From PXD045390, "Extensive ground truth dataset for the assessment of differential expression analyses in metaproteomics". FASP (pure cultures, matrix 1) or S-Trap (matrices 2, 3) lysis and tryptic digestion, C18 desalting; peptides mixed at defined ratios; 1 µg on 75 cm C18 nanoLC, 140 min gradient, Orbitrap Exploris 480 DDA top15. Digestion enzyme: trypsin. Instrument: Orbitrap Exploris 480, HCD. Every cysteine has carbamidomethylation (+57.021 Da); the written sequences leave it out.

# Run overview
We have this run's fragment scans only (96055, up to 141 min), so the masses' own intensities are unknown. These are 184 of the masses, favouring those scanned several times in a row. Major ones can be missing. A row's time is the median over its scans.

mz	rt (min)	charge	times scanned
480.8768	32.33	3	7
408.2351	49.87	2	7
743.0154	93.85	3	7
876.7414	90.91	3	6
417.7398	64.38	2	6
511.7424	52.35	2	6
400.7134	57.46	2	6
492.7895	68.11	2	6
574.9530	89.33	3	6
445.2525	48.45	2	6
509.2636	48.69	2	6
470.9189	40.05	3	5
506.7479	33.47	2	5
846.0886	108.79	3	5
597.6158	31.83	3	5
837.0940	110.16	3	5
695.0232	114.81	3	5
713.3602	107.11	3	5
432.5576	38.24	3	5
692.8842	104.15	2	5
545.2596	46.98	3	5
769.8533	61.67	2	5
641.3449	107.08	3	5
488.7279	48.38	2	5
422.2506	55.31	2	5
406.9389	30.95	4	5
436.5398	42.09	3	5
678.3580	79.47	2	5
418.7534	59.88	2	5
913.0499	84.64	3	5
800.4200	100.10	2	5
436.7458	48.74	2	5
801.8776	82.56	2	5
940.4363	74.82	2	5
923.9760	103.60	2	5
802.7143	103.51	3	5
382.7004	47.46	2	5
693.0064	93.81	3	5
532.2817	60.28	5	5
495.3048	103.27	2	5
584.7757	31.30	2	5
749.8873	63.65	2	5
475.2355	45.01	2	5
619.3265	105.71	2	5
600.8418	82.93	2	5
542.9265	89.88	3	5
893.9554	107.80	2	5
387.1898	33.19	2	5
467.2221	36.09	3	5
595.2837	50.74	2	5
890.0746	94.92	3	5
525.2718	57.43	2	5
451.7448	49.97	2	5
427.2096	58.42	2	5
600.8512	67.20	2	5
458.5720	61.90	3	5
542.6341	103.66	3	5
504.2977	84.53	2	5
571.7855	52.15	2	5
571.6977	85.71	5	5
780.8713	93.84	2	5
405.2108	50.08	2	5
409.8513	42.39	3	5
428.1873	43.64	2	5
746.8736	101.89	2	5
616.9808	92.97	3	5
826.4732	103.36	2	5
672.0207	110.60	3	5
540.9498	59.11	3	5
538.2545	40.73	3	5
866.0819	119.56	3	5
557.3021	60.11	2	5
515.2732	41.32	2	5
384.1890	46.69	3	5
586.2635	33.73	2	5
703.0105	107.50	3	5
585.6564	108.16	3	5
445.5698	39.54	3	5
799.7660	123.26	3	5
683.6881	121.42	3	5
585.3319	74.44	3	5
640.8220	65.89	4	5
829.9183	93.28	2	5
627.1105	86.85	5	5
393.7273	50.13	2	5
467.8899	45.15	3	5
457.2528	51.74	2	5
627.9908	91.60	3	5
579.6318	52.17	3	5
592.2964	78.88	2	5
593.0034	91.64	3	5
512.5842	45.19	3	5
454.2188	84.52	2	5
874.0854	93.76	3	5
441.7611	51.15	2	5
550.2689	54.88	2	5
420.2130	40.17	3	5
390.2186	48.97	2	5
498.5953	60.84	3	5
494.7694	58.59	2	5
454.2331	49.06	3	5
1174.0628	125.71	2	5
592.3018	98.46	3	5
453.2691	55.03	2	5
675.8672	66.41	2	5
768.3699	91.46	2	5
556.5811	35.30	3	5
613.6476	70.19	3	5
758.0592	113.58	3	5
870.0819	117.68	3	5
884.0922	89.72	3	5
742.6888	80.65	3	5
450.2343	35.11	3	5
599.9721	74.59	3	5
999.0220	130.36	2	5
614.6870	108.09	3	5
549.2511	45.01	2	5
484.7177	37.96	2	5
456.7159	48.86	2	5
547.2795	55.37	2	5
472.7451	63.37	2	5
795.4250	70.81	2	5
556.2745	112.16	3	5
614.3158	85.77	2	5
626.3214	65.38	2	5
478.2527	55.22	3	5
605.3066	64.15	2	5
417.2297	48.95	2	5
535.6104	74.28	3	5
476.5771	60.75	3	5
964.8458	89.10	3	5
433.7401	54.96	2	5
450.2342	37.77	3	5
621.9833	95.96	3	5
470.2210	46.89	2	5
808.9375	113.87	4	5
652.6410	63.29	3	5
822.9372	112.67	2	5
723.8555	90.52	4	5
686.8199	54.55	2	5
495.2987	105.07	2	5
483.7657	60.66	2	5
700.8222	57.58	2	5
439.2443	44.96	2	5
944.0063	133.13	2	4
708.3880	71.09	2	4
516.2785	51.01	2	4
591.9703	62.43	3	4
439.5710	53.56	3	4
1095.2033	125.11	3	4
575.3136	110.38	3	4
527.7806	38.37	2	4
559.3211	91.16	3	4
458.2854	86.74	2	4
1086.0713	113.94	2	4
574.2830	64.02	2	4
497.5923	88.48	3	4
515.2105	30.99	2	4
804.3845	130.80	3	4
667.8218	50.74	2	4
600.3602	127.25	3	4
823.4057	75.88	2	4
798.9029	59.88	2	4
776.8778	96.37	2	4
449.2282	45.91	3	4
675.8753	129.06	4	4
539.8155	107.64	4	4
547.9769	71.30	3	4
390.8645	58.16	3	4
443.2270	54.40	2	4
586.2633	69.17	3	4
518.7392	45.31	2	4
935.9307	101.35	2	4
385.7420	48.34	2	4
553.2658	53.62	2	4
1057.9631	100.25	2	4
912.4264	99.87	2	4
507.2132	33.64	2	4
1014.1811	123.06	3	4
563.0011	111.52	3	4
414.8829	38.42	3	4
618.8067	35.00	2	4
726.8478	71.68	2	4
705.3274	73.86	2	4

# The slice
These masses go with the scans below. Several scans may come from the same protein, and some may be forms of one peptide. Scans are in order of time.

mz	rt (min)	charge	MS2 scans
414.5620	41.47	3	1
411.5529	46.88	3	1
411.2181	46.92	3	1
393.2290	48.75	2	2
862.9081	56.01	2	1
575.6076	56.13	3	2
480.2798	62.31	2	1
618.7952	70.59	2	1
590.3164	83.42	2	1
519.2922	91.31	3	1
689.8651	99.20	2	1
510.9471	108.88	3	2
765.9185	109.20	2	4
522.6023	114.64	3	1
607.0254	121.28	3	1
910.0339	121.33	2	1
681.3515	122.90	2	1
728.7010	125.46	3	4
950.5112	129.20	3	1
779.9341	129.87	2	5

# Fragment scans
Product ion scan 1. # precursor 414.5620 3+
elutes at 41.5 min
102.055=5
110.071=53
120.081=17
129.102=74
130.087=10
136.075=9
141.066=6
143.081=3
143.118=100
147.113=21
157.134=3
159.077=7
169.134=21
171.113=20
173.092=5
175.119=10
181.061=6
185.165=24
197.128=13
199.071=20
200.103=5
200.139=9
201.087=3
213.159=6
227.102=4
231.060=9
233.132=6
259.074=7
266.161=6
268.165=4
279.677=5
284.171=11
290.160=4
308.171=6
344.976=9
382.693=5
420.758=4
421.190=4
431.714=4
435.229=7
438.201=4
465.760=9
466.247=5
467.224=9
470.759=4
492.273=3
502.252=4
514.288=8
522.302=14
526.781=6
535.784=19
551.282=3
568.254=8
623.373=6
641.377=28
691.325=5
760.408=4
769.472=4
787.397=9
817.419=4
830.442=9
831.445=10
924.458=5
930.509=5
Top hit: AVSDMIRHRR isolated at M+1
Confidence in the match: outside chance
Other candidates: -
From: GntR family transcriptional regulator (RL4480, Q1MAS2, Rhizobium johnstonii), if the peptide is right
Ions assigned: 175.119 [y1], 492.273 [y7²⁺], 535.784 [y8²⁺], 171.113 [b2], 526.781 [y8-H2O²⁺], 143.118 [a2], 110.071 [Imm-H]

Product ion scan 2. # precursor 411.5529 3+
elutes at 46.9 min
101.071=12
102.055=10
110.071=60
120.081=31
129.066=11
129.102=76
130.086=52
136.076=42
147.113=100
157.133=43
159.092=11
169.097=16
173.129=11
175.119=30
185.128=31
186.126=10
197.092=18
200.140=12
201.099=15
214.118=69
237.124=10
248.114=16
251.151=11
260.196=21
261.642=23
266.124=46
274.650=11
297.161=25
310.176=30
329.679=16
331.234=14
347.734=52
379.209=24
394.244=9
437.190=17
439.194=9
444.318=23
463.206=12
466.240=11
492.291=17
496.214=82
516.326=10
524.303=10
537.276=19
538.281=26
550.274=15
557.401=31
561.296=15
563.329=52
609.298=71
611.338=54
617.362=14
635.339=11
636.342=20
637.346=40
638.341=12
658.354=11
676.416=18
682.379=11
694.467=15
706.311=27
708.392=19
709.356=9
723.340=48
Top hit: GQHNLASLTYK isolated at M+1
Confidence in the match: secure
Other candidates: -
From: GntR family transcriptional regulator (RL4480, Q1MAS2, Rhizobium johnstonii)
Ions assigned: 147.113 [y1], 310.176 [y2], 524.303 [y4], 611.338 [y5], 682.379 [y6], 437.190 [b4], 550.274 [b5], 129.102 [y1-H2O], 130.086 [y1-NH3], 101.071 [Imm-Q], 110.071 [Imm-H], 136.076 [Imm-Y]

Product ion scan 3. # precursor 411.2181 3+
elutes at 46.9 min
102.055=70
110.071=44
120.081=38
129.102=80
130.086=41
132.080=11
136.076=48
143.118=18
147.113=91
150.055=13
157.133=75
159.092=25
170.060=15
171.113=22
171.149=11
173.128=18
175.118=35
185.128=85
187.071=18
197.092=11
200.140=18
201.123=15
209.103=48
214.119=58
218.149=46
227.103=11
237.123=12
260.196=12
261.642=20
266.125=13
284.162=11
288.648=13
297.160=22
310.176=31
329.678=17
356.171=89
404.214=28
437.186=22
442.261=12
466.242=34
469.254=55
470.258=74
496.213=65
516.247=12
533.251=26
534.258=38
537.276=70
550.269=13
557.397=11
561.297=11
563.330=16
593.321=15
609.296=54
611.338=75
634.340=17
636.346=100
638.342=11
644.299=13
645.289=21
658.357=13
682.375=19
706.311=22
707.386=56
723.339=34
Top hit: GQHNLASLTYK
Confidence in the match: probable
Other candidates: -
From: GntR family transcriptional regulator (RL4480, Q1MAS2, Rhizobium johnstonii)
Ions assigned: 147.113 [y1], 310.176 [y2], 611.338 [y5], 682.375 [y6], 437.186 [b4], 550.269 [b5], 129.102 [y1-H2O], 130.086 [y1-NH3], 593.321 [y5-H2O], 533.251 [b5-NH3], 110.071 [Imm-H], 136.076 [Imm-Y]

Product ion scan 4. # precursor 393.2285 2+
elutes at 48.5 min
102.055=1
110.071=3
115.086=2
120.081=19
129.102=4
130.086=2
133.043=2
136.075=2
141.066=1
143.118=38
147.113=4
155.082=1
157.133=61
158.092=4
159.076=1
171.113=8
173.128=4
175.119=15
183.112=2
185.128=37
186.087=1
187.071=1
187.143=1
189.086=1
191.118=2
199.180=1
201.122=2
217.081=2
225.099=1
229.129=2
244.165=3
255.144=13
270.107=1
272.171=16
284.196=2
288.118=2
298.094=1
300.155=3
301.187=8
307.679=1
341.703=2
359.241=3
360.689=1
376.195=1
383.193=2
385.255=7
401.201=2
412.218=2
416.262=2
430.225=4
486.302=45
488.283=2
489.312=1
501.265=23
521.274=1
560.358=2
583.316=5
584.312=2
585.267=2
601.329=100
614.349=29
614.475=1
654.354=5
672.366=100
Top hit: IADTIPR
Confidence in the match: secure
Other candidates: -
From: Mannitol 2-dehydrogenase (mtlK, Q1MBI0, Rhizobium johnstonii)
Ions assigned: 175.119 [y1], 272.171 [y2], 385.255 [y3], 486.302 [y4], 601.329 [y5], 672.366 [y6], 185.128 [b2], 300.155 [b3], 401.201 [b4], 158.092 [y1-NH3], 255.144 [y2-NH3], 583.316 [y5-H2O], 654.354 [y6-H2O], 383.193 [b4-H2O], 157.133 [a2], 159.076 [internal AD-CO], 187.071 [internal AD], 189.086 [internal DT-CO], 217.081 [internal DT], 270.107 [internal ADT-H2O], 288.118 [internal ADT]

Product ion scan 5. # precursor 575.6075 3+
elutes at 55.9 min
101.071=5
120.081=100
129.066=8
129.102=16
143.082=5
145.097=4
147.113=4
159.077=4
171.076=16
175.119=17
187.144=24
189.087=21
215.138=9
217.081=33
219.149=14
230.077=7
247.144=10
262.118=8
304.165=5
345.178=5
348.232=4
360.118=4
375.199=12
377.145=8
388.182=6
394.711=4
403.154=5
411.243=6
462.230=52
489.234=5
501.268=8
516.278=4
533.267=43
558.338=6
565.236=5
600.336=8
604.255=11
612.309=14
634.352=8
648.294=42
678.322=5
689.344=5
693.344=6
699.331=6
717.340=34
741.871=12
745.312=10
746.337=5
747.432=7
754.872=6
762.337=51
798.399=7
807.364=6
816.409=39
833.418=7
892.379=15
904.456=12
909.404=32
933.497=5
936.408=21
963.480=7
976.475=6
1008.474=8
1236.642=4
Top hit: TDSGKDIVFNDASAER
Confidence in the match: secure
Other candidates: -
From: Mannitol 2-dehydrogenase (mtlK, Q1MBI0, Rhizobium johnstonii)
Ions assigned: 175.119 [y1], 304.165 [y2], 375.199 [y3], 462.230 [y4], 533.267 [y5], 648.294 [y6], 762.337 [y7], 909.404 [y8], 1008.474 [y9], 754.872 [y14²⁺], 217.081 [b2], 489.234 [b5], 604.255 [b6], 717.340 [b7], 816.409 [b8], 963.480 [b9], 745.312 [y7-NH3], 892.379 [y8-NH3], 699.331 [b7-H2O], 798.399 [b8-H2O], 189.087 [a2], 689.344 [a7], 159.077 [internal AS], 219.149 [internal VF-CO], 230.077 [internal ND], 247.144 [internal VF], 262.118 [internal FN], 377.145 [internal FND], 388.182 [internal DSGK], 120.081 [Imm-F]
Probably co-isolated: TLEELCTER (2+, m/z 575.77): 215.138 [b2], 565.236 [y4], 678.322 [y5], 746.337 [b6], 807.364 [y6], 936.408 [y7]

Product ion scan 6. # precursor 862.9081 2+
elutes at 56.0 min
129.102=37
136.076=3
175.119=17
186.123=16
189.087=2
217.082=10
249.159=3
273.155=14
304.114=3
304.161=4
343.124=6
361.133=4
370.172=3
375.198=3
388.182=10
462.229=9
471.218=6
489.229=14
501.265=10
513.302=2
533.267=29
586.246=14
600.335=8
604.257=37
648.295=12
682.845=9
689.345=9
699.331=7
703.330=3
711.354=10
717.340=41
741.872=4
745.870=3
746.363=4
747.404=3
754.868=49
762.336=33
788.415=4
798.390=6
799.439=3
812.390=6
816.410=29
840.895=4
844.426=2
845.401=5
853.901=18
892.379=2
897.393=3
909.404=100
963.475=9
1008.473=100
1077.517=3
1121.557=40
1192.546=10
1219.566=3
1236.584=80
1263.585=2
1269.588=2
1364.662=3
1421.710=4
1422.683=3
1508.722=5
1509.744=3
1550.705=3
Same neutral mass as scan 5, at another charge and at about the same time. The peaks in common include that scan's y3, y4, y5, y6, y7, y8, y9 and y14²⁺.
Top hit: TDSGKDIVFNDASAER
Confidence in the match: secure
Other candidates: -
From: Mannitol 2-dehydrogenase (mtlK, Q1MBI0, Rhizobium johnstonii)
Ions assigned: 175.119 [y1], 304.161 [y2], 375.198 [y3], 462.229 [y4], 533.267 [y5], 648.295 [y6], 762.336 [y7], 909.404 [y8], 1008.473 [y9], 1121.557 [y10], 1236.584 [y11], 682.845 [y12²⁺], 1421.710 [y13], 711.354 [y13²⁺], 1508.722 [y14], 754.868 [y14²⁺], 812.390 [y15²⁺], 217.082 [b2], 304.114 [b3], 361.133 [b4], 489.229 [b5], 604.257 [b6], 717.340 [b7], 816.410 [b8], 963.475 [b9], 1077.517 [b10], 1192.546 [b11], 1263.585 [b12], 1550.705 [b15], 892.379 [y8-NH3], 1219.566 [y11-NH3], 745.870 [y14-H2O²⁺], 746.363 [y14-NH3²⁺], 343.124 [b4-H2O], 471.218 [b5-H2O], 586.246 [b6-H2O], 699.331 [b7-H2O], 798.390 [b8-H2O], 189.087 [a2], 689.345 [a7], 788.415 [a8], 853.901 [precursor-H2O²⁺], 186.123 [internal GK], 273.155 [internal SGK], 388.182 [internal DSGK]

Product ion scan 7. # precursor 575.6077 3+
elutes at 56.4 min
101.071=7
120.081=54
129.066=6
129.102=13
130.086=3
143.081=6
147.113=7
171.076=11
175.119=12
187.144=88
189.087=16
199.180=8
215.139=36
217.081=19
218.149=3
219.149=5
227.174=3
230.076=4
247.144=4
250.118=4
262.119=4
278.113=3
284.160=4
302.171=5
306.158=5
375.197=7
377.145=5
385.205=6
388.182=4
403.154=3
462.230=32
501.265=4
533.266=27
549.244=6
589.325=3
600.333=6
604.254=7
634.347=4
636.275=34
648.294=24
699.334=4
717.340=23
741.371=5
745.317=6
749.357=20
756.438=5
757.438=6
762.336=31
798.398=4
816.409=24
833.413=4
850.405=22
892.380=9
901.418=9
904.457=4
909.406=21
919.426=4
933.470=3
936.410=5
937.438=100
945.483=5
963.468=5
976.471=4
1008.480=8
The same neutral mass as scan 6, in a different charge state and at about the same time. The peaks in common include that scan's y1, y3, y4, y5, y6, y7, y8 and y9.
Top hit: TDSGKDIVFNDASAER
Confidence in the match: secure
Other candidates: -
From: Mannitol 2-dehydrogenase (mtlK, Q1MBI0, Rhizobium johnstonii)
Ions assigned: 175.119 [y1], 375.197 [y3], 462.230 [y4], 533.266 [y5], 648.294 [y6], 762.336 [y7], 909.406 [y8], 1008.480 [y9], 217.081 [b2], 604.254 [b6], 717.340 [b7], 816.409 [b8], 963.468 [b9], 745.317 [y7-NH3], 892.380 [y8-NH3], 699.334 [b7-H2O], 798.398 [b8-H2O], 189.087 [a2], 219.149 [internal VF-CO], 230.076 [internal ND], 247.144 [internal VF], 262.119 [internal FN], 377.145 [internal FND], 388.182 [internal DSGK], 120.081 [Imm-F]
Probably co-isolated: TLSTISNEMR (2+, m/z 576.29): 215.139 [b2], 302.171 [b3], 306.158 [y2], 549.244 [y4], 636.275 [y5], 749.357 [y6], 850.405 [y7], 937.438 [y8]

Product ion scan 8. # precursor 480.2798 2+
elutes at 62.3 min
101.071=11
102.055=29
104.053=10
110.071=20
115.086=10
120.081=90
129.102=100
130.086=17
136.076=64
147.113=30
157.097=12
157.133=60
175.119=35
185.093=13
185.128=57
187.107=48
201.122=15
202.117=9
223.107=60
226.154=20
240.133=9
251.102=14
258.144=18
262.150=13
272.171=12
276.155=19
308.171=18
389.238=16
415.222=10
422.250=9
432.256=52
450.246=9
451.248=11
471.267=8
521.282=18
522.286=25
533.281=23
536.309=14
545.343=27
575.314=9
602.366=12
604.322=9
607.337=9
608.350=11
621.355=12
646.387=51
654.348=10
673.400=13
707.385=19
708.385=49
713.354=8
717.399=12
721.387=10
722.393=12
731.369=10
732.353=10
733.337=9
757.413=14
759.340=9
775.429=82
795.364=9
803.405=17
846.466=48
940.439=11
Top hit: LAETLGISR
Confidence in the match: secure
Other candidates: -
From: GntR family transcriptional regulator (RL4480, Q1MAS2, Rhizobium johnstonii)
Ions assigned: 175.119 [y1], 262.150 [y2], 432.256 [y4], 545.343 [y5], 646.387 [y6], 775.429 [y7], 846.466 [y8], 185.128 [b2], 415.222 [b4], 757.413 [y7-H2O], 157.133 [a2], 240.133 [internal GIS-H2O], 258.144 [internal GIS], 102.055 [Imm-E]

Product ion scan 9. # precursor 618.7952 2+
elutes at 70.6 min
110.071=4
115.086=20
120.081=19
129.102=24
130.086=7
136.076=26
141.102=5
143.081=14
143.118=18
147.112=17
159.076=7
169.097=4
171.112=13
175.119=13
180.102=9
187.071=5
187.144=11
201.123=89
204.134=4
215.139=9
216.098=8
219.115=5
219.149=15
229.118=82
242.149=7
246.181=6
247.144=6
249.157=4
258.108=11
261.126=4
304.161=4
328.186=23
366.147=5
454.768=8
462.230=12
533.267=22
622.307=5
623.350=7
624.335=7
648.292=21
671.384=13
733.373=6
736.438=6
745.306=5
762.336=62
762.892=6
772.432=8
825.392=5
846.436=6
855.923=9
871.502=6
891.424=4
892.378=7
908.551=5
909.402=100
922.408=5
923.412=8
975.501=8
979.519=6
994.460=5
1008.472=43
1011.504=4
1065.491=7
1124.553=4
Relative to scan 5, this peptide measures about 488.22 Da lighter. Recurring here: scan 5's y1, y2, y4, y5, y6, y7, y8 and y9. Moved by the same mass: scan 5's b7 to 229.118 (b2 here), b8 to 328.186 (b3 here).
Top hit: DIVFNDASAER
Confidence in the match: secure
Other candidates: -
From: Mannitol 2-dehydrogenase (mtlK, Q1MBI0, Rhizobium johnstonii)
Ions assigned: 175.119 [y1], 304.161 [y2], 462.230 [y4], 533.267 [y5], 648.292 [y6], 762.336 [y7], 909.402 [y8], 1008.472 [y9], 229.118 [b2], 328.186 [b3], 745.306 [y7-NH3], 892.378 [y8-NH3], 201.123 [a2], 159.076 [internal AS], 187.071 [internal DA], 219.149 [internal VF-CO], 247.144 [internal VF], 120.081 [Imm-F]

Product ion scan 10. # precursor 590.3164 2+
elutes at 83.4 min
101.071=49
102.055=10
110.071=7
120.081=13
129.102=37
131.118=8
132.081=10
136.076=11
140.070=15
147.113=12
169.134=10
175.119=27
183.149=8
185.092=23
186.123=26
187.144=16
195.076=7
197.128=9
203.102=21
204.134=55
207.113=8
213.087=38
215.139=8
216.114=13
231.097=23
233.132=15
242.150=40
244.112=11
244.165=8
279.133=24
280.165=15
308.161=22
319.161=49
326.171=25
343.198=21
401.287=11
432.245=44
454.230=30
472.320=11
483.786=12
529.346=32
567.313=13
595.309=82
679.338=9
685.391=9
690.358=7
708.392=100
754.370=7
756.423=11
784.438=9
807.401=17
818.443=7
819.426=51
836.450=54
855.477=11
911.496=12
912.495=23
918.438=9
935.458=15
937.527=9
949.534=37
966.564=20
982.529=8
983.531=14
Top hit: ETLQLYLDGK
Confidence in the match: secure
Other candidates: -
From: Mannitol 2-dehydrogenase (mtlK, Q1MBI0, Rhizobium johnstonii)
Ions assigned: 147.113 [y1], 204.134 [y2], 319.161 [y3], 432.245 [y4], 595.309 [y5], 708.392 [y6], 836.450 [y7], 949.534 [y8], 231.097 [b2], 129.102 [y1-H2O], 186.123 [y2-H2O], 818.443 [y7-H2O], 819.426 [y7-NH3], 213.087 [b2-H2O], 326.171 [b3-H2O], 454.230 [b4-H2O], 567.313 [b5-H2O], 102.055 [a1], 203.102 [a2], 187.144 [internal TL-CO], 197.128 [internal TL-H2O], 215.139 [internal TL], 242.150 [internal LQ], 343.198 [internal TLQ], 101.071 [Imm-Q], 136.076 [Imm-Y]

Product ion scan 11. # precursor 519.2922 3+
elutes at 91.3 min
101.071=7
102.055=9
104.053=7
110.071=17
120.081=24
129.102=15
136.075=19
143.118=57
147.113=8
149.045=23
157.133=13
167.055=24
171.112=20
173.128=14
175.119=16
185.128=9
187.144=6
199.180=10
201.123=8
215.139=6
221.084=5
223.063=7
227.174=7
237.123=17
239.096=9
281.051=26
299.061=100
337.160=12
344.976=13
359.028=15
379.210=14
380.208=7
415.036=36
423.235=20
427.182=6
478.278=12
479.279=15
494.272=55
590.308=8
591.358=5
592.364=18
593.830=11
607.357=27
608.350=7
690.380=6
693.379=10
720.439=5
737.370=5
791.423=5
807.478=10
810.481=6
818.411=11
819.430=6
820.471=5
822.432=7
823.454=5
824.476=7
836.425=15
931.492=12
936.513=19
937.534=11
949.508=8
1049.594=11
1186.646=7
Top hit: AVAQHIESLIAFTR
Confidence in the match: secure
Other candidates: -
From: GntR family transcriptional regulator (RL4480, Q1MAS2, Rhizobium johnstonii)
Ions assigned: 175.119 [y1], 423.235 [y3], 494.272 [y4], 607.357 [y5], 720.439 [y6], 807.478 [y7], 936.513 [y8], 1049.594 [y9], 1186.646 [y10], 593.830 [y10²⁺], 693.379 [y12²⁺], 171.112 [b2], 836.425 [b8], 949.508 [b9], 818.411 [b8-H2O], 931.492 [b9-H2O], 143.118 [a2], 337.160 [internal AQH], 379.210 [internal QHI], 101.071 [Imm-Q], 102.055 [Imm-E], 110.071 [Imm-H], 120.081 [Imm-F]

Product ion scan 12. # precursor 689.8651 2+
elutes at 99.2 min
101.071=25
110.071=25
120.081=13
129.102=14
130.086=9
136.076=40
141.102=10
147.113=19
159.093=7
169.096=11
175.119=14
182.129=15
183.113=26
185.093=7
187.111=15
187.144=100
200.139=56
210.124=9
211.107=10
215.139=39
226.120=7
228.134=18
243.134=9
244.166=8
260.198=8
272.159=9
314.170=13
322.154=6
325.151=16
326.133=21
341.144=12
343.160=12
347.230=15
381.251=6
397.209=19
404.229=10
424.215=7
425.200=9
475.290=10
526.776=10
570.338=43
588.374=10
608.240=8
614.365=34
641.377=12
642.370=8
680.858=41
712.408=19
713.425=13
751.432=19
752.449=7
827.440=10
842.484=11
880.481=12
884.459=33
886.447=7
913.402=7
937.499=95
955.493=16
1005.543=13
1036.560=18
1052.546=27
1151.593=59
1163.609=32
Top hit: QVDVGEYLQSLK
Confidence in the match: secure
Other candidates: -
From: GntR family transcriptional regulator (RL4480, Q1MAS2, Rhizobium johnstonii)
Ions assigned: 147.113 [y1], 260.198 [y2], 347.230 [y3], 475.290 [y4], 588.374 [y5], 751.432 [y6], 880.481 [y7], 937.499 [y8], 1036.560 [y9], 1151.593 [y10], 228.134 [b2], 343.160 [b3], 129.102 [y1-H2O], 130.086 [y1-NH3], 210.124 [b2-H2O], 211.107 [b2-NH3], 325.151 [b3-H2O], 326.133 [b3-NH3], 424.215 [b4-H2O], 425.200 [b4-NH3], 886.447 [b8-H2O], 101.071 [a1], 200.139 [a2], 680.858 [precursor-H2O²⁺], 314.170 [internal VDV], 136.076 [Imm-Y]

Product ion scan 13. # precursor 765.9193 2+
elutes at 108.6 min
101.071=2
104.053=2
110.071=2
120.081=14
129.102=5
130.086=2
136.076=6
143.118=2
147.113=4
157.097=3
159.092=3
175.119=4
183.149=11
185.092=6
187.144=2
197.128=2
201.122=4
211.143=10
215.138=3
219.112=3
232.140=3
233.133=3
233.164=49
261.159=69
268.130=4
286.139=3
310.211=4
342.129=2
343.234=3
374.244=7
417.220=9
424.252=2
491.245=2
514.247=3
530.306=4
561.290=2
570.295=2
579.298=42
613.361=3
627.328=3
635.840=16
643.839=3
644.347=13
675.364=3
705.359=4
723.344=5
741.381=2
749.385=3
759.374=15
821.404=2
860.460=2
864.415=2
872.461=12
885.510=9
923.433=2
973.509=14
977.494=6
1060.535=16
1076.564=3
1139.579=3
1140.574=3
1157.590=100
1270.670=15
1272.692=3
Top hit: FILPSTLDNLGQGR
Confidence in the match: secure
Other candidates: -
From: Mannitol 2-dehydrogenase (mtlK, Q1MBI0, Rhizobium johnstonii)
Ions assigned: 175.119 [y1], 232.140 [y2], 417.220 [y4], 530.306 [y5], 644.347 [y6], 759.374 [y7], 872.461 [y8], 973.509 [y9], 1060.535 [y10], 1157.590 [y11], 579.298 [y11²⁺], 1270.670 [y12], 635.840 [y12²⁺], 261.159 [b2], 374.244 [b3], 1139.579 [y11-H2O], 570.295 [y11-H2O²⁺], 233.164 [a2], 157.097 [internal PS-CO], 183.149 [internal LP-CO], 185.092 [internal PS], 187.144 [internal TL-CO], 197.128 [internal TL-H2O], 211.143 [internal LP], 215.138 [internal TL], 268.130 [internal PST-H2O], 286.139 [internal PST], 514.247 [internal PSTLD], 101.071 [Imm-Q], 120.081 [Imm-F], 1140.574 [y11-H2O isotope]

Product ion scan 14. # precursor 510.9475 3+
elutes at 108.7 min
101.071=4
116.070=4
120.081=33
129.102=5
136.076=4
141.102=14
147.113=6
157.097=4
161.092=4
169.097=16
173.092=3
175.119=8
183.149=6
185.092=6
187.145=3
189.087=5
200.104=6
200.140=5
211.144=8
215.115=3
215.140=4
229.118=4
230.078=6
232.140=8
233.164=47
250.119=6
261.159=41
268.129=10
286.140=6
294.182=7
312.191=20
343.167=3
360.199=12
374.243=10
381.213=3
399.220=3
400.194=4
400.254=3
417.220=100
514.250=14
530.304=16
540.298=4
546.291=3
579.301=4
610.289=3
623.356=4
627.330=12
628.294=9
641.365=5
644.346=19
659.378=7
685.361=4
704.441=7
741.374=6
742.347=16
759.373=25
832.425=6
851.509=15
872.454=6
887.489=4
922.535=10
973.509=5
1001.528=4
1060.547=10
The same neutral mass as scan 13, at another charge and at about the same time. Recurring here: scan 13's y4, y5, y6, y7, y8, y9, y10 and y11²⁺.
Top hit: FILPSTLDNLGQGR
Confidence in the match: secure
Other candidates: -
From: Mannitol 2-dehydrogenase (mtlK, Q1MBI0, Rhizobium johnstonii)
Ions assigned: 175.119 [y1], 232.140 [y2], 360.199 [y3], 417.220 [y4], 530.304 [y5], 644.346 [y6], 759.373 [y7], 872.454 [y8], 973.509 [y9], 1060.547 [y10], 579.301 [y11²⁺], 261.159 [b2], 374.243 [b3], 659.378 [b6], 887.489 [b8], 1001.528 [b9], 215.115 [y2-NH3], 343.167 [y3-NH3], 400.194 [y4-NH3], 742.347 [y7-NH3], 641.365 [b6-H2O], 233.164 [a2], 157.097 [internal PS-CO], 161.092 [internal ST-CO], 183.149 [internal LP-CO], 185.092 [internal PS], 187.145 [internal TL-CO], 189.087 [internal ST], 211.144 [internal LP], 215.140 [internal TL], 229.118 [internal LD], 230.078 [internal DN], 268.129 [internal PST-H2O], 286.140 [internal PST], 514.250 [internal PSTLD], 628.294 [internal PSTLDN], 101.071 [Imm-Q], 120.081 [Imm-F]

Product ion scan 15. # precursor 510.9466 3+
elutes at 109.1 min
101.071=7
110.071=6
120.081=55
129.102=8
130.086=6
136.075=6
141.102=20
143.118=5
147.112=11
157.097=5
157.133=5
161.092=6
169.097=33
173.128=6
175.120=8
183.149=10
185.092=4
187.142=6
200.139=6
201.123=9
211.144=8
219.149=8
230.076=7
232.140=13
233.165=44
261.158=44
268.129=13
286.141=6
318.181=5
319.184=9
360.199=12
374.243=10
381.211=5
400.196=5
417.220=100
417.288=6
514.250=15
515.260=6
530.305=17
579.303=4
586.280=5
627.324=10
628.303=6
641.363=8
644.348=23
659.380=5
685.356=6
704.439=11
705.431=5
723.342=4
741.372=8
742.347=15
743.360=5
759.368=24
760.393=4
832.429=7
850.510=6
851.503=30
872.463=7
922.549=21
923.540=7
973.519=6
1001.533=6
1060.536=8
Same precursor as scan 14 and at about the same time. The peaks in common include scan 14's y4, y5, y6, y7, y8, y9, y10 and y11²⁺.
Top hit: FILPSTLDNLGQGR
Confidence in the match: secure
Other candidates: -
From: Mannitol 2-dehydrogenase (mtlK, Q1MBI0, Rhizobium johnstonii)
Ions assigned: 175.120 [y1], 232.140 [y2], 360.199 [y3], 417.220 [y4], 530.305 [y5], 644.348 [y6], 759.368 [y7], 872.463 [y8], 973.519 [y9], 1060.536 [y10], 579.303 [y11²⁺], 261.158 [b2], 374.243 [b3], 659.380 [b6], 1001.533 [b9], 400.196 [y4-NH3], 627.324 [y6-NH3], 741.372 [y7-H2O], 742.347 [y7-NH3], 641.363 [b6-H2O], 233.165 [a2], 157.097 [internal PS-CO], 183.149 [internal LP-CO], 185.092 [internal PS], 211.144 [internal LP], 230.076 [internal DN], 268.129 [internal PST-H2O], 286.141 [internal PST], 514.250 [internal PSTLD], 101.071 [Imm-Q], 120.081 [Imm-F]

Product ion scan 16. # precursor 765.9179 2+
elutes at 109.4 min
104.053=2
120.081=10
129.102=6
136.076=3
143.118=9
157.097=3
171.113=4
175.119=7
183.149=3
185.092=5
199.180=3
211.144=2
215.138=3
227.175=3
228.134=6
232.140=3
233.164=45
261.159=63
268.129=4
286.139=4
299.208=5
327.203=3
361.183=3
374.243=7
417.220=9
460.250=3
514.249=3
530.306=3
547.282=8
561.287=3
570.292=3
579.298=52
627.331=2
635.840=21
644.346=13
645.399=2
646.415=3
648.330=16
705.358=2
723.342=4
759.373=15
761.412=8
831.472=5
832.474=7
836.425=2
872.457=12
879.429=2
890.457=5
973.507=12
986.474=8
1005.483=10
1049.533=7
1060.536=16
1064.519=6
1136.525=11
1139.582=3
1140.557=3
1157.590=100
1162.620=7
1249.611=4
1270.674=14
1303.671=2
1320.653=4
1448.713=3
Same neutral mass as scan 14, at another charge. Shared peaks include that scan's y4, y5, y6, y7, y8, y9, y10 and y11²⁺.
Top hit: FILPSTLDNLGQGR
Confidence in the match: secure
Other candidates: -
From: Mannitol 2-dehydrogenase (mtlK, Q1MBI0, Rhizobium johnstonii)
Ions assigned: 175.119 [y1], 232.140 [y2], 417.220 [y4], 530.306 [y5], 644.346 [y6], 759.373 [y7], 872.457 [y8], 973.507 [y9], 1060.536 [y10], 1157.590 [y11], 579.298 [y11²⁺], 1270.674 [y12], 635.840 [y12²⁺], 261.159 [b2], 374.243 [b3], 1139.582 [y11-H2O], 1140.557 [y11-NH3], 570.292 [y11-H2O²⁺], 233.164 [a2], 157.097 [internal PS-CO], 183.149 [internal LP-CO], 185.092 [internal PS], 199.180 [internal IL-CO], 211.144 [internal LP], 215.138 [internal TL], 227.175 [internal IL], 268.129 [internal PST-H2O], 286.139 [internal PST], 514.249 [internal PSTLD], 120.081 [Imm-F]
Probably co-isolated: GLGVAEVSHQAIMDELTSVADR (3+, m/z 766.72): 171.113 [b2], 228.134 [b3], 327.203 [b4], 361.183 [y3], 460.250 [y4], 547.282 [y5], 648.330 [y6], 761.412 [y7], 890.457 [y8], 1005.483 [y9], 1049.533 [b11], 1136.525 [y10], 1162.620 [b12], 1249.611 [y11], 1320.653 [y12]

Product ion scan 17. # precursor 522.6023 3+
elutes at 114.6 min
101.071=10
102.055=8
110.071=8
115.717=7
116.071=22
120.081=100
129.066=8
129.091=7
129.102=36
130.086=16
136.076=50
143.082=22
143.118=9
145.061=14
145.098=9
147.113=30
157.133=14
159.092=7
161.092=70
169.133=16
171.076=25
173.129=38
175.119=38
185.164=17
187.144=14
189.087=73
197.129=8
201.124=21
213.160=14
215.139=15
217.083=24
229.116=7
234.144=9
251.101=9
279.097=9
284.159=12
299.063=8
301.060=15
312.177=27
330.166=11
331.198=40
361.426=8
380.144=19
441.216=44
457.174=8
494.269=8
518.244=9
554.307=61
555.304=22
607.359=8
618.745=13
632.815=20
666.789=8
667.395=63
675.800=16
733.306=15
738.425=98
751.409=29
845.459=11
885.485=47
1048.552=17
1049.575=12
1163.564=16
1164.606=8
Top hit: TSLTDYFALIEHR
Confidence in the match: secure
Other candidates: -
From: Mannitol 2-dehydrogenase (mtlK, Q1MBI0, Rhizobium johnstonii)
Ions assigned: 175.119 [y1], 312.177 [y2], 441.216 [y3], 554.307 [y4], 667.395 [y5], 738.425 [y6], 885.485 [y7], 1048.552 [y8], 1163.564 [y9], 632.815 [y10²⁺], 189.087 [b2], 518.244 [b5], 171.076 [b2-H2O], 284.159 [b3-H2O], 161.092 [a2], 173.129 [internal SL-CO], 187.144 [internal LT-CO], 197.129 [internal LT-H2O], 201.124 [internal SL], 215.139 [internal LT], 217.083 [internal TD], 251.101 [internal DY-CO], 279.097 [internal DY], 330.166 [internal LTD], 380.144 [internal TDY], 102.055 [Imm-E], 110.071 [Imm-H], 120.081 [Imm-F], 136.076 [Imm-Y]

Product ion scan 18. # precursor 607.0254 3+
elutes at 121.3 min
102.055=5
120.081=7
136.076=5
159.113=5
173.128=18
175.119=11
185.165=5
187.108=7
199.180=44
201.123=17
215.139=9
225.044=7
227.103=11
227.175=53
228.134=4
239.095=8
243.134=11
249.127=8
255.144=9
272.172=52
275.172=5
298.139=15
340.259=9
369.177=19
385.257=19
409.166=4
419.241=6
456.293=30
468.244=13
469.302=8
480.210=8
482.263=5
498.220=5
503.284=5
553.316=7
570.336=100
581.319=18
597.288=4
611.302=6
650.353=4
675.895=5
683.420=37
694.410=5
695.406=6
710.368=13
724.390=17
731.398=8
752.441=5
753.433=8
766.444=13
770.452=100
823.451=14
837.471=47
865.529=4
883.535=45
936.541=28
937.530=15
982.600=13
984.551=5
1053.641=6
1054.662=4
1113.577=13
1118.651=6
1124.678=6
Top hit: LLIEPEAAVLSINAIPR
Confidence in the match: secure
Other candidates: -
From: GntR family transcriptional regulator (RL4480, Q1MAS2, Rhizobium johnstonii)
Ions assigned: 175.119 [y1], 272.172 [y2], 385.257 [y3], 456.293 [y4], 570.336 [y5], 683.420 [y6], 770.452 [y7], 883.535 [y8], 982.600 [y9], 1053.641 [y10], 1124.678 [y11], 675.895 [y13²⁺], 227.175 [b2], 340.259 [b3], 469.302 [b4], 837.471 [b8], 936.541 [b9], 255.144 [y2-NH3], 752.441 [y7-H2O], 865.529 [y8-H2O], 1118.651 [b11-H2O], 199.180 [a2], 173.128 [internal LS-CO], 201.123 [internal LS], 215.139 [internal IE-CO], 227.103 [internal EP], 228.134 [internal IN], 243.134 [internal IE], 298.139 [internal PEA], 369.177 [internal PEAA], 468.244 [internal PEAAV], 102.055 [Imm-E]

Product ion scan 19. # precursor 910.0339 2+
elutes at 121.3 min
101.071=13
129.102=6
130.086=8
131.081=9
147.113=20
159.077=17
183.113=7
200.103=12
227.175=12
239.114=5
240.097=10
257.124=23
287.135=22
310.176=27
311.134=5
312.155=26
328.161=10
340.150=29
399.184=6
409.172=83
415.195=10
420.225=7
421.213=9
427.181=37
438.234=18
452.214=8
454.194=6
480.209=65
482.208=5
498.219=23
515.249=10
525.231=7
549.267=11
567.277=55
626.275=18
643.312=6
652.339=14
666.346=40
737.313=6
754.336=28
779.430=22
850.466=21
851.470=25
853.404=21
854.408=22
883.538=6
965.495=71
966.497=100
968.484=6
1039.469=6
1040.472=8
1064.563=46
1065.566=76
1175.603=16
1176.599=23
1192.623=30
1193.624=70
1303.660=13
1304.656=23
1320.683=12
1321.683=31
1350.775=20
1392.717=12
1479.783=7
Top hit: LLIEPEAAVLSINAIPR
Confidence in the match: uncertain
Other candidates: -
From: GntR family transcriptional regulator (RL4480, Q1MAS2, Rhizobium johnstonii), if the peptide is right
Ions assigned: 883.538 [y8], 1350.775 [y13], 227.175 [b2]

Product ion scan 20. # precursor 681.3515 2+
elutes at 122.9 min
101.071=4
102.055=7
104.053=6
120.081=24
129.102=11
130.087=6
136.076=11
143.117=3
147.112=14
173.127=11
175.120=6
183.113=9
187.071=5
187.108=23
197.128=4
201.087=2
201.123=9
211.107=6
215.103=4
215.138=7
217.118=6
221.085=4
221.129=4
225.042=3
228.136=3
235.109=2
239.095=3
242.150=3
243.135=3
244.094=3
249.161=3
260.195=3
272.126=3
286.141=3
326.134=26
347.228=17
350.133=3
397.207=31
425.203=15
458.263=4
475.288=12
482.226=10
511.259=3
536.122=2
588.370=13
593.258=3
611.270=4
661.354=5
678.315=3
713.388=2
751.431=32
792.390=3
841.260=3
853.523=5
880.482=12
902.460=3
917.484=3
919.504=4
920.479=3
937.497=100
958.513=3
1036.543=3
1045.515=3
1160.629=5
Compared with scan 12, this peptide measures about 17.03 Da lighter. The peaks in common include that scan's y1, y2, y3, y4, y5, y6, y7 and y8. Shifted by that mass: that scan's b2 to 211.107, b3 to 326.134.
Top hit: (-17.03)-QVDVGEYLQSLK
Confidence in the match: secure
Other candidates: -
From: GntR family transcriptional regulator (RL4480, Q1MAS2, Rhizobium johnstonii)
Ions assigned: 147.112 [y1], 260.195 [y2], 347.228 [y3], 475.288 [y4], 588.370 [y5], 751.431 [y6], 880.482 [y7], 937.497 [y8], 211.107 [b2], 326.134 [b3], 425.203 [b4], 482.226 [b5], 611.270 [b6], 129.102 [y1-H2O], 130.087 [y1-NH3], 458.263 [y4-NH3], 920.479 [y8-NH3], 593.258 [b6-H2O], 183.113 [a2], 397.207 [a4], 173.127 [internal SL-CO], 187.071 [internal GE], 187.108 [internal VD-CO], 201.123 [internal SL], 215.103 [internal VD], 242.150 [internal LQ], 272.126 [internal DVG], 286.141 [internal VGE], 350.133 [internal GEY], 101.071 [Imm-Q], 102.055 [Imm-E], 136.076 [Imm-Y]

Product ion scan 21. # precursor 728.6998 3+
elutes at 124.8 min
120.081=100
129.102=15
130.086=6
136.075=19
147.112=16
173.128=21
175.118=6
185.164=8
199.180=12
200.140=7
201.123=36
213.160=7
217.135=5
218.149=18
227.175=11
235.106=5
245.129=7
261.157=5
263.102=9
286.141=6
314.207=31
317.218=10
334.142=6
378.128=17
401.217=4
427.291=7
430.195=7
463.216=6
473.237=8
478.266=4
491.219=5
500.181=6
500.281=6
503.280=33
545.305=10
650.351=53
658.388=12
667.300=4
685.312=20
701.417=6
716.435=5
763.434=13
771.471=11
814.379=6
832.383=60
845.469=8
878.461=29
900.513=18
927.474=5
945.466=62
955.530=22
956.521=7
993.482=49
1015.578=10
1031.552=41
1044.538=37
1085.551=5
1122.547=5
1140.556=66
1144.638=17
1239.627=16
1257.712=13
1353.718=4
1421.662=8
Top hit: AKDDPSAFLVFDDIFGEVAK
Confidence in the match: secure
Other candidates: -
From: Mannitol 2-dehydrogenase (mtlK, Q1MBI0, Rhizobium johnstonii)
Ions assigned: 147.112 [y1], 218.149 [y2], 317.218 [y3], 503.280 [y5], 650.351 [y6], 763.434 [y7], 878.461 [y8], 993.482 [y9], 1140.556 [y10], 1239.627 [y11], 200.140 [b2], 430.195 [b4], 685.312 [b7], 832.383 [b8], 945.466 [b9], 473.237 [b9²⁺], 1044.538 [b10], 1421.662 [b13], 129.102 [y1-H2O], 130.086 [y1-NH3], 201.123 [y2-NH3], 1122.547 [y10-H2O], 667.300 [b7-H2O], 814.379 [b8-H2O], 185.164 [internal LV-CO], 213.160 [internal LV], 235.106 [internal FD-CO], 263.102 [internal FD], 286.141 [internal GEV], 334.142 [internal FGE], 378.128 [internal FDD], 120.081 [Imm-F]
Probably co-isolated: TVLIMELINNVAK (2+, m/z 729.42): 314.207 [b3], 427.291 [b4], 545.305 [y5], 658.388 [y6], 771.471 [y7], 900.513 [y8], 1031.552 [y9], 1144.638 [y10]

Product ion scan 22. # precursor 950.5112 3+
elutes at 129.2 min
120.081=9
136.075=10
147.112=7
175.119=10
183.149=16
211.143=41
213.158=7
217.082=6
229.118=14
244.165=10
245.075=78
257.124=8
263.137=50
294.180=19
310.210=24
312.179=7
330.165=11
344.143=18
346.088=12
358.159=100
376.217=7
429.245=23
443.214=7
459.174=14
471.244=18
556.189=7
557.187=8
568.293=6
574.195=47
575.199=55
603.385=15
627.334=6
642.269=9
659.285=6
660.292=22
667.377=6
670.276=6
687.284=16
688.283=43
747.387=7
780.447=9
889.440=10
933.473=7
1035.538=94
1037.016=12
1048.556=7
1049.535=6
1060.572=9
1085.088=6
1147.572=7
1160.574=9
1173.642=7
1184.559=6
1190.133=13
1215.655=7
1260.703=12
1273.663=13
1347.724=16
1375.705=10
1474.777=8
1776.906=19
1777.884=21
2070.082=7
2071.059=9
Relative to scan 17, this peptide measures about 1283.73 Da heavier. Recurring here: scan 17's y1, y2 and y8.
Top hit: DEIIPIVPPVPNTSLTDYFALIEHR
Confidence in the match: probable
Other candidates: -
From: Mannitol 2-dehydrogenase (mtlK, Q1MBI0, Rhizobium johnstonii)
Ions assigned: 175.119 [y1], 312.179 [y2], 667.377 [y5], 1048.556 [y8], 1776.906 [y15], 2070.082 [y18], 1035.538 [y18²⁺], 1085.088 [y19²⁺], 1190.133 [y21²⁺], 245.075 [b2], 358.159 [b3], 471.244 [b4], 568.293 [b5], 780.447 [b7], 217.082 [a2], 330.165 [a3], 294.180 [internal VPP], 310.210 [internal PIV], 603.385 [internal PIVPPV], 120.081 [Imm-F], 136.075 [Imm-Y]

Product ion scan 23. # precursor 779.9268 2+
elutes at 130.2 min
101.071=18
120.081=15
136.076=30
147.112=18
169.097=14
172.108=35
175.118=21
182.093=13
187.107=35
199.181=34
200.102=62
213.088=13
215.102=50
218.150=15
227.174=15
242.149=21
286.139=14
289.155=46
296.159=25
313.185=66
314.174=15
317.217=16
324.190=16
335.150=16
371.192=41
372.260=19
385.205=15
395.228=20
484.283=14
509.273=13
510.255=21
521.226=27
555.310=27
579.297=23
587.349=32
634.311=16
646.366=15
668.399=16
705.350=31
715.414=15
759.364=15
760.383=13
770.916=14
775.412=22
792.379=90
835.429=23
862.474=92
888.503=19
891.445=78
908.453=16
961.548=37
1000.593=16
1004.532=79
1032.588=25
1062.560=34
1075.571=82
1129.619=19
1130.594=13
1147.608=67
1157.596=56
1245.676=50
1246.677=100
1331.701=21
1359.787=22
Top hit: DVVGLALVSALWCR
Confidence in the match: secure
Other candidates: -
From: Mannitol 2-dehydrogenase (mtlK, Q1MBI0, Rhizobium johnstonii)
Ions assigned: 175.118 [y1], 335.150 [y2], 521.226 [y3], 634.311 [y4], 705.350 [y5], 792.379 [y6], 891.445 [y7], 1004.532 [y8], 1075.571 [y9], 1245.676 [y11], 215.102 [b2], 314.174 [b3], 371.192 [b4], 555.310 [b6], 668.399 [b7], 296.159 [b3-H2O], 187.107 [a2], 770.916 [precursor-H2O²⁺], 242.149 [internal GLA]
Probably co-isolated: QAIVDAVFQGAAAVAK (2+, m/z 779.93): 147.112 [y1], 200.102 [b2], 218.150 [y2], 313.185 [b3], 317.217 [y3], 587.349 [y7], 862.474 [y9], 961.548 [y10], 1032.588 [y11], 1147.608 [y12], 1246.677 [y13]

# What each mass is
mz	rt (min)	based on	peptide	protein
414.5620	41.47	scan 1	AVSDMIRHRR isolated at M+1 (only a guess)	GntR family transcriptional regulator (Q1MAS2), if the peptide is right
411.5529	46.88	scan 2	GQHNLASLTYK isolated at M+1	GntR family transcriptional regulator (Q1MAS2)
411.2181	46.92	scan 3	GQHNLASLTYK	GntR family transcriptional regulator (Q1MAS2)
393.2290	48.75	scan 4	IADTIPR	mtlK
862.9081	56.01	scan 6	TDSGKDIVFNDASAER	mtlK
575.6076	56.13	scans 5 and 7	TDSGKDIVFNDASAER	mtlK
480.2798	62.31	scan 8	LAETLGISR	GntR family transcriptional regulator (Q1MAS2)
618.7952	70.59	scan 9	DIVFNDASAER	mtlK
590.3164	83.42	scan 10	ETLQLYLDGK	mtlK
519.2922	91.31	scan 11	AVAQHIESLIAFTR	GntR family transcriptional regulator (Q1MAS2)
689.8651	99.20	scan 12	QVDVGEYLQSLK	GntR family transcriptional regulator (Q1MAS2)
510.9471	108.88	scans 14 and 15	FILPSTLDNLGQGR	mtlK
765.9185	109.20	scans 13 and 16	FILPSTLDNLGQGR	mtlK
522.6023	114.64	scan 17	TSLTDYFALIEHR	mtlK
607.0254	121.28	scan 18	LLIEPEAAVLSINAIPR	GntR family transcriptional regulator (Q1MAS2)
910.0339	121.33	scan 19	LLIEPEAAVLSINAIPR (uncertain)	GntR family transcriptional regulator (Q1MAS2), if the peptide is right
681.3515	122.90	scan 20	(-17.03)-QVDVGEYLQSLK	GntR family transcriptional regulator (Q1MAS2)
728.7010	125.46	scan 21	AKDDPSAFLVFDDIFGEVAK	mtlK
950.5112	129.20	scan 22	DEIIPIVPPVPNTSLTDYFALIEHR	mtlK
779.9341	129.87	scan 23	DVVGLALVSALWCR	mtlK

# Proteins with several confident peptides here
- Scans 2, 3, 8, 11, 12, 18 and 20: 5 peptides of GntR family transcriptional regulator (RL4480, Q1MAS2, Rhizobium johnstonii). These scans cover residues 16-26, 48-56, 84-95, 98-114 and 206-219 of its 227 residues. Scans 1 and 19 may belong here too.
- Scans 4, 5, 6, 7, 9, 10, 13, 14, 15, 16, 17, 21, 22 and 23: 9 peptides of Mannitol 2-dehydrogenase (mtlK, Q1MBI0, Rhizobium johnstonii). These scans cover residues 336-360, 366-372, 384-411, 417-432, 440-459 and 481-490 of its 493 residues.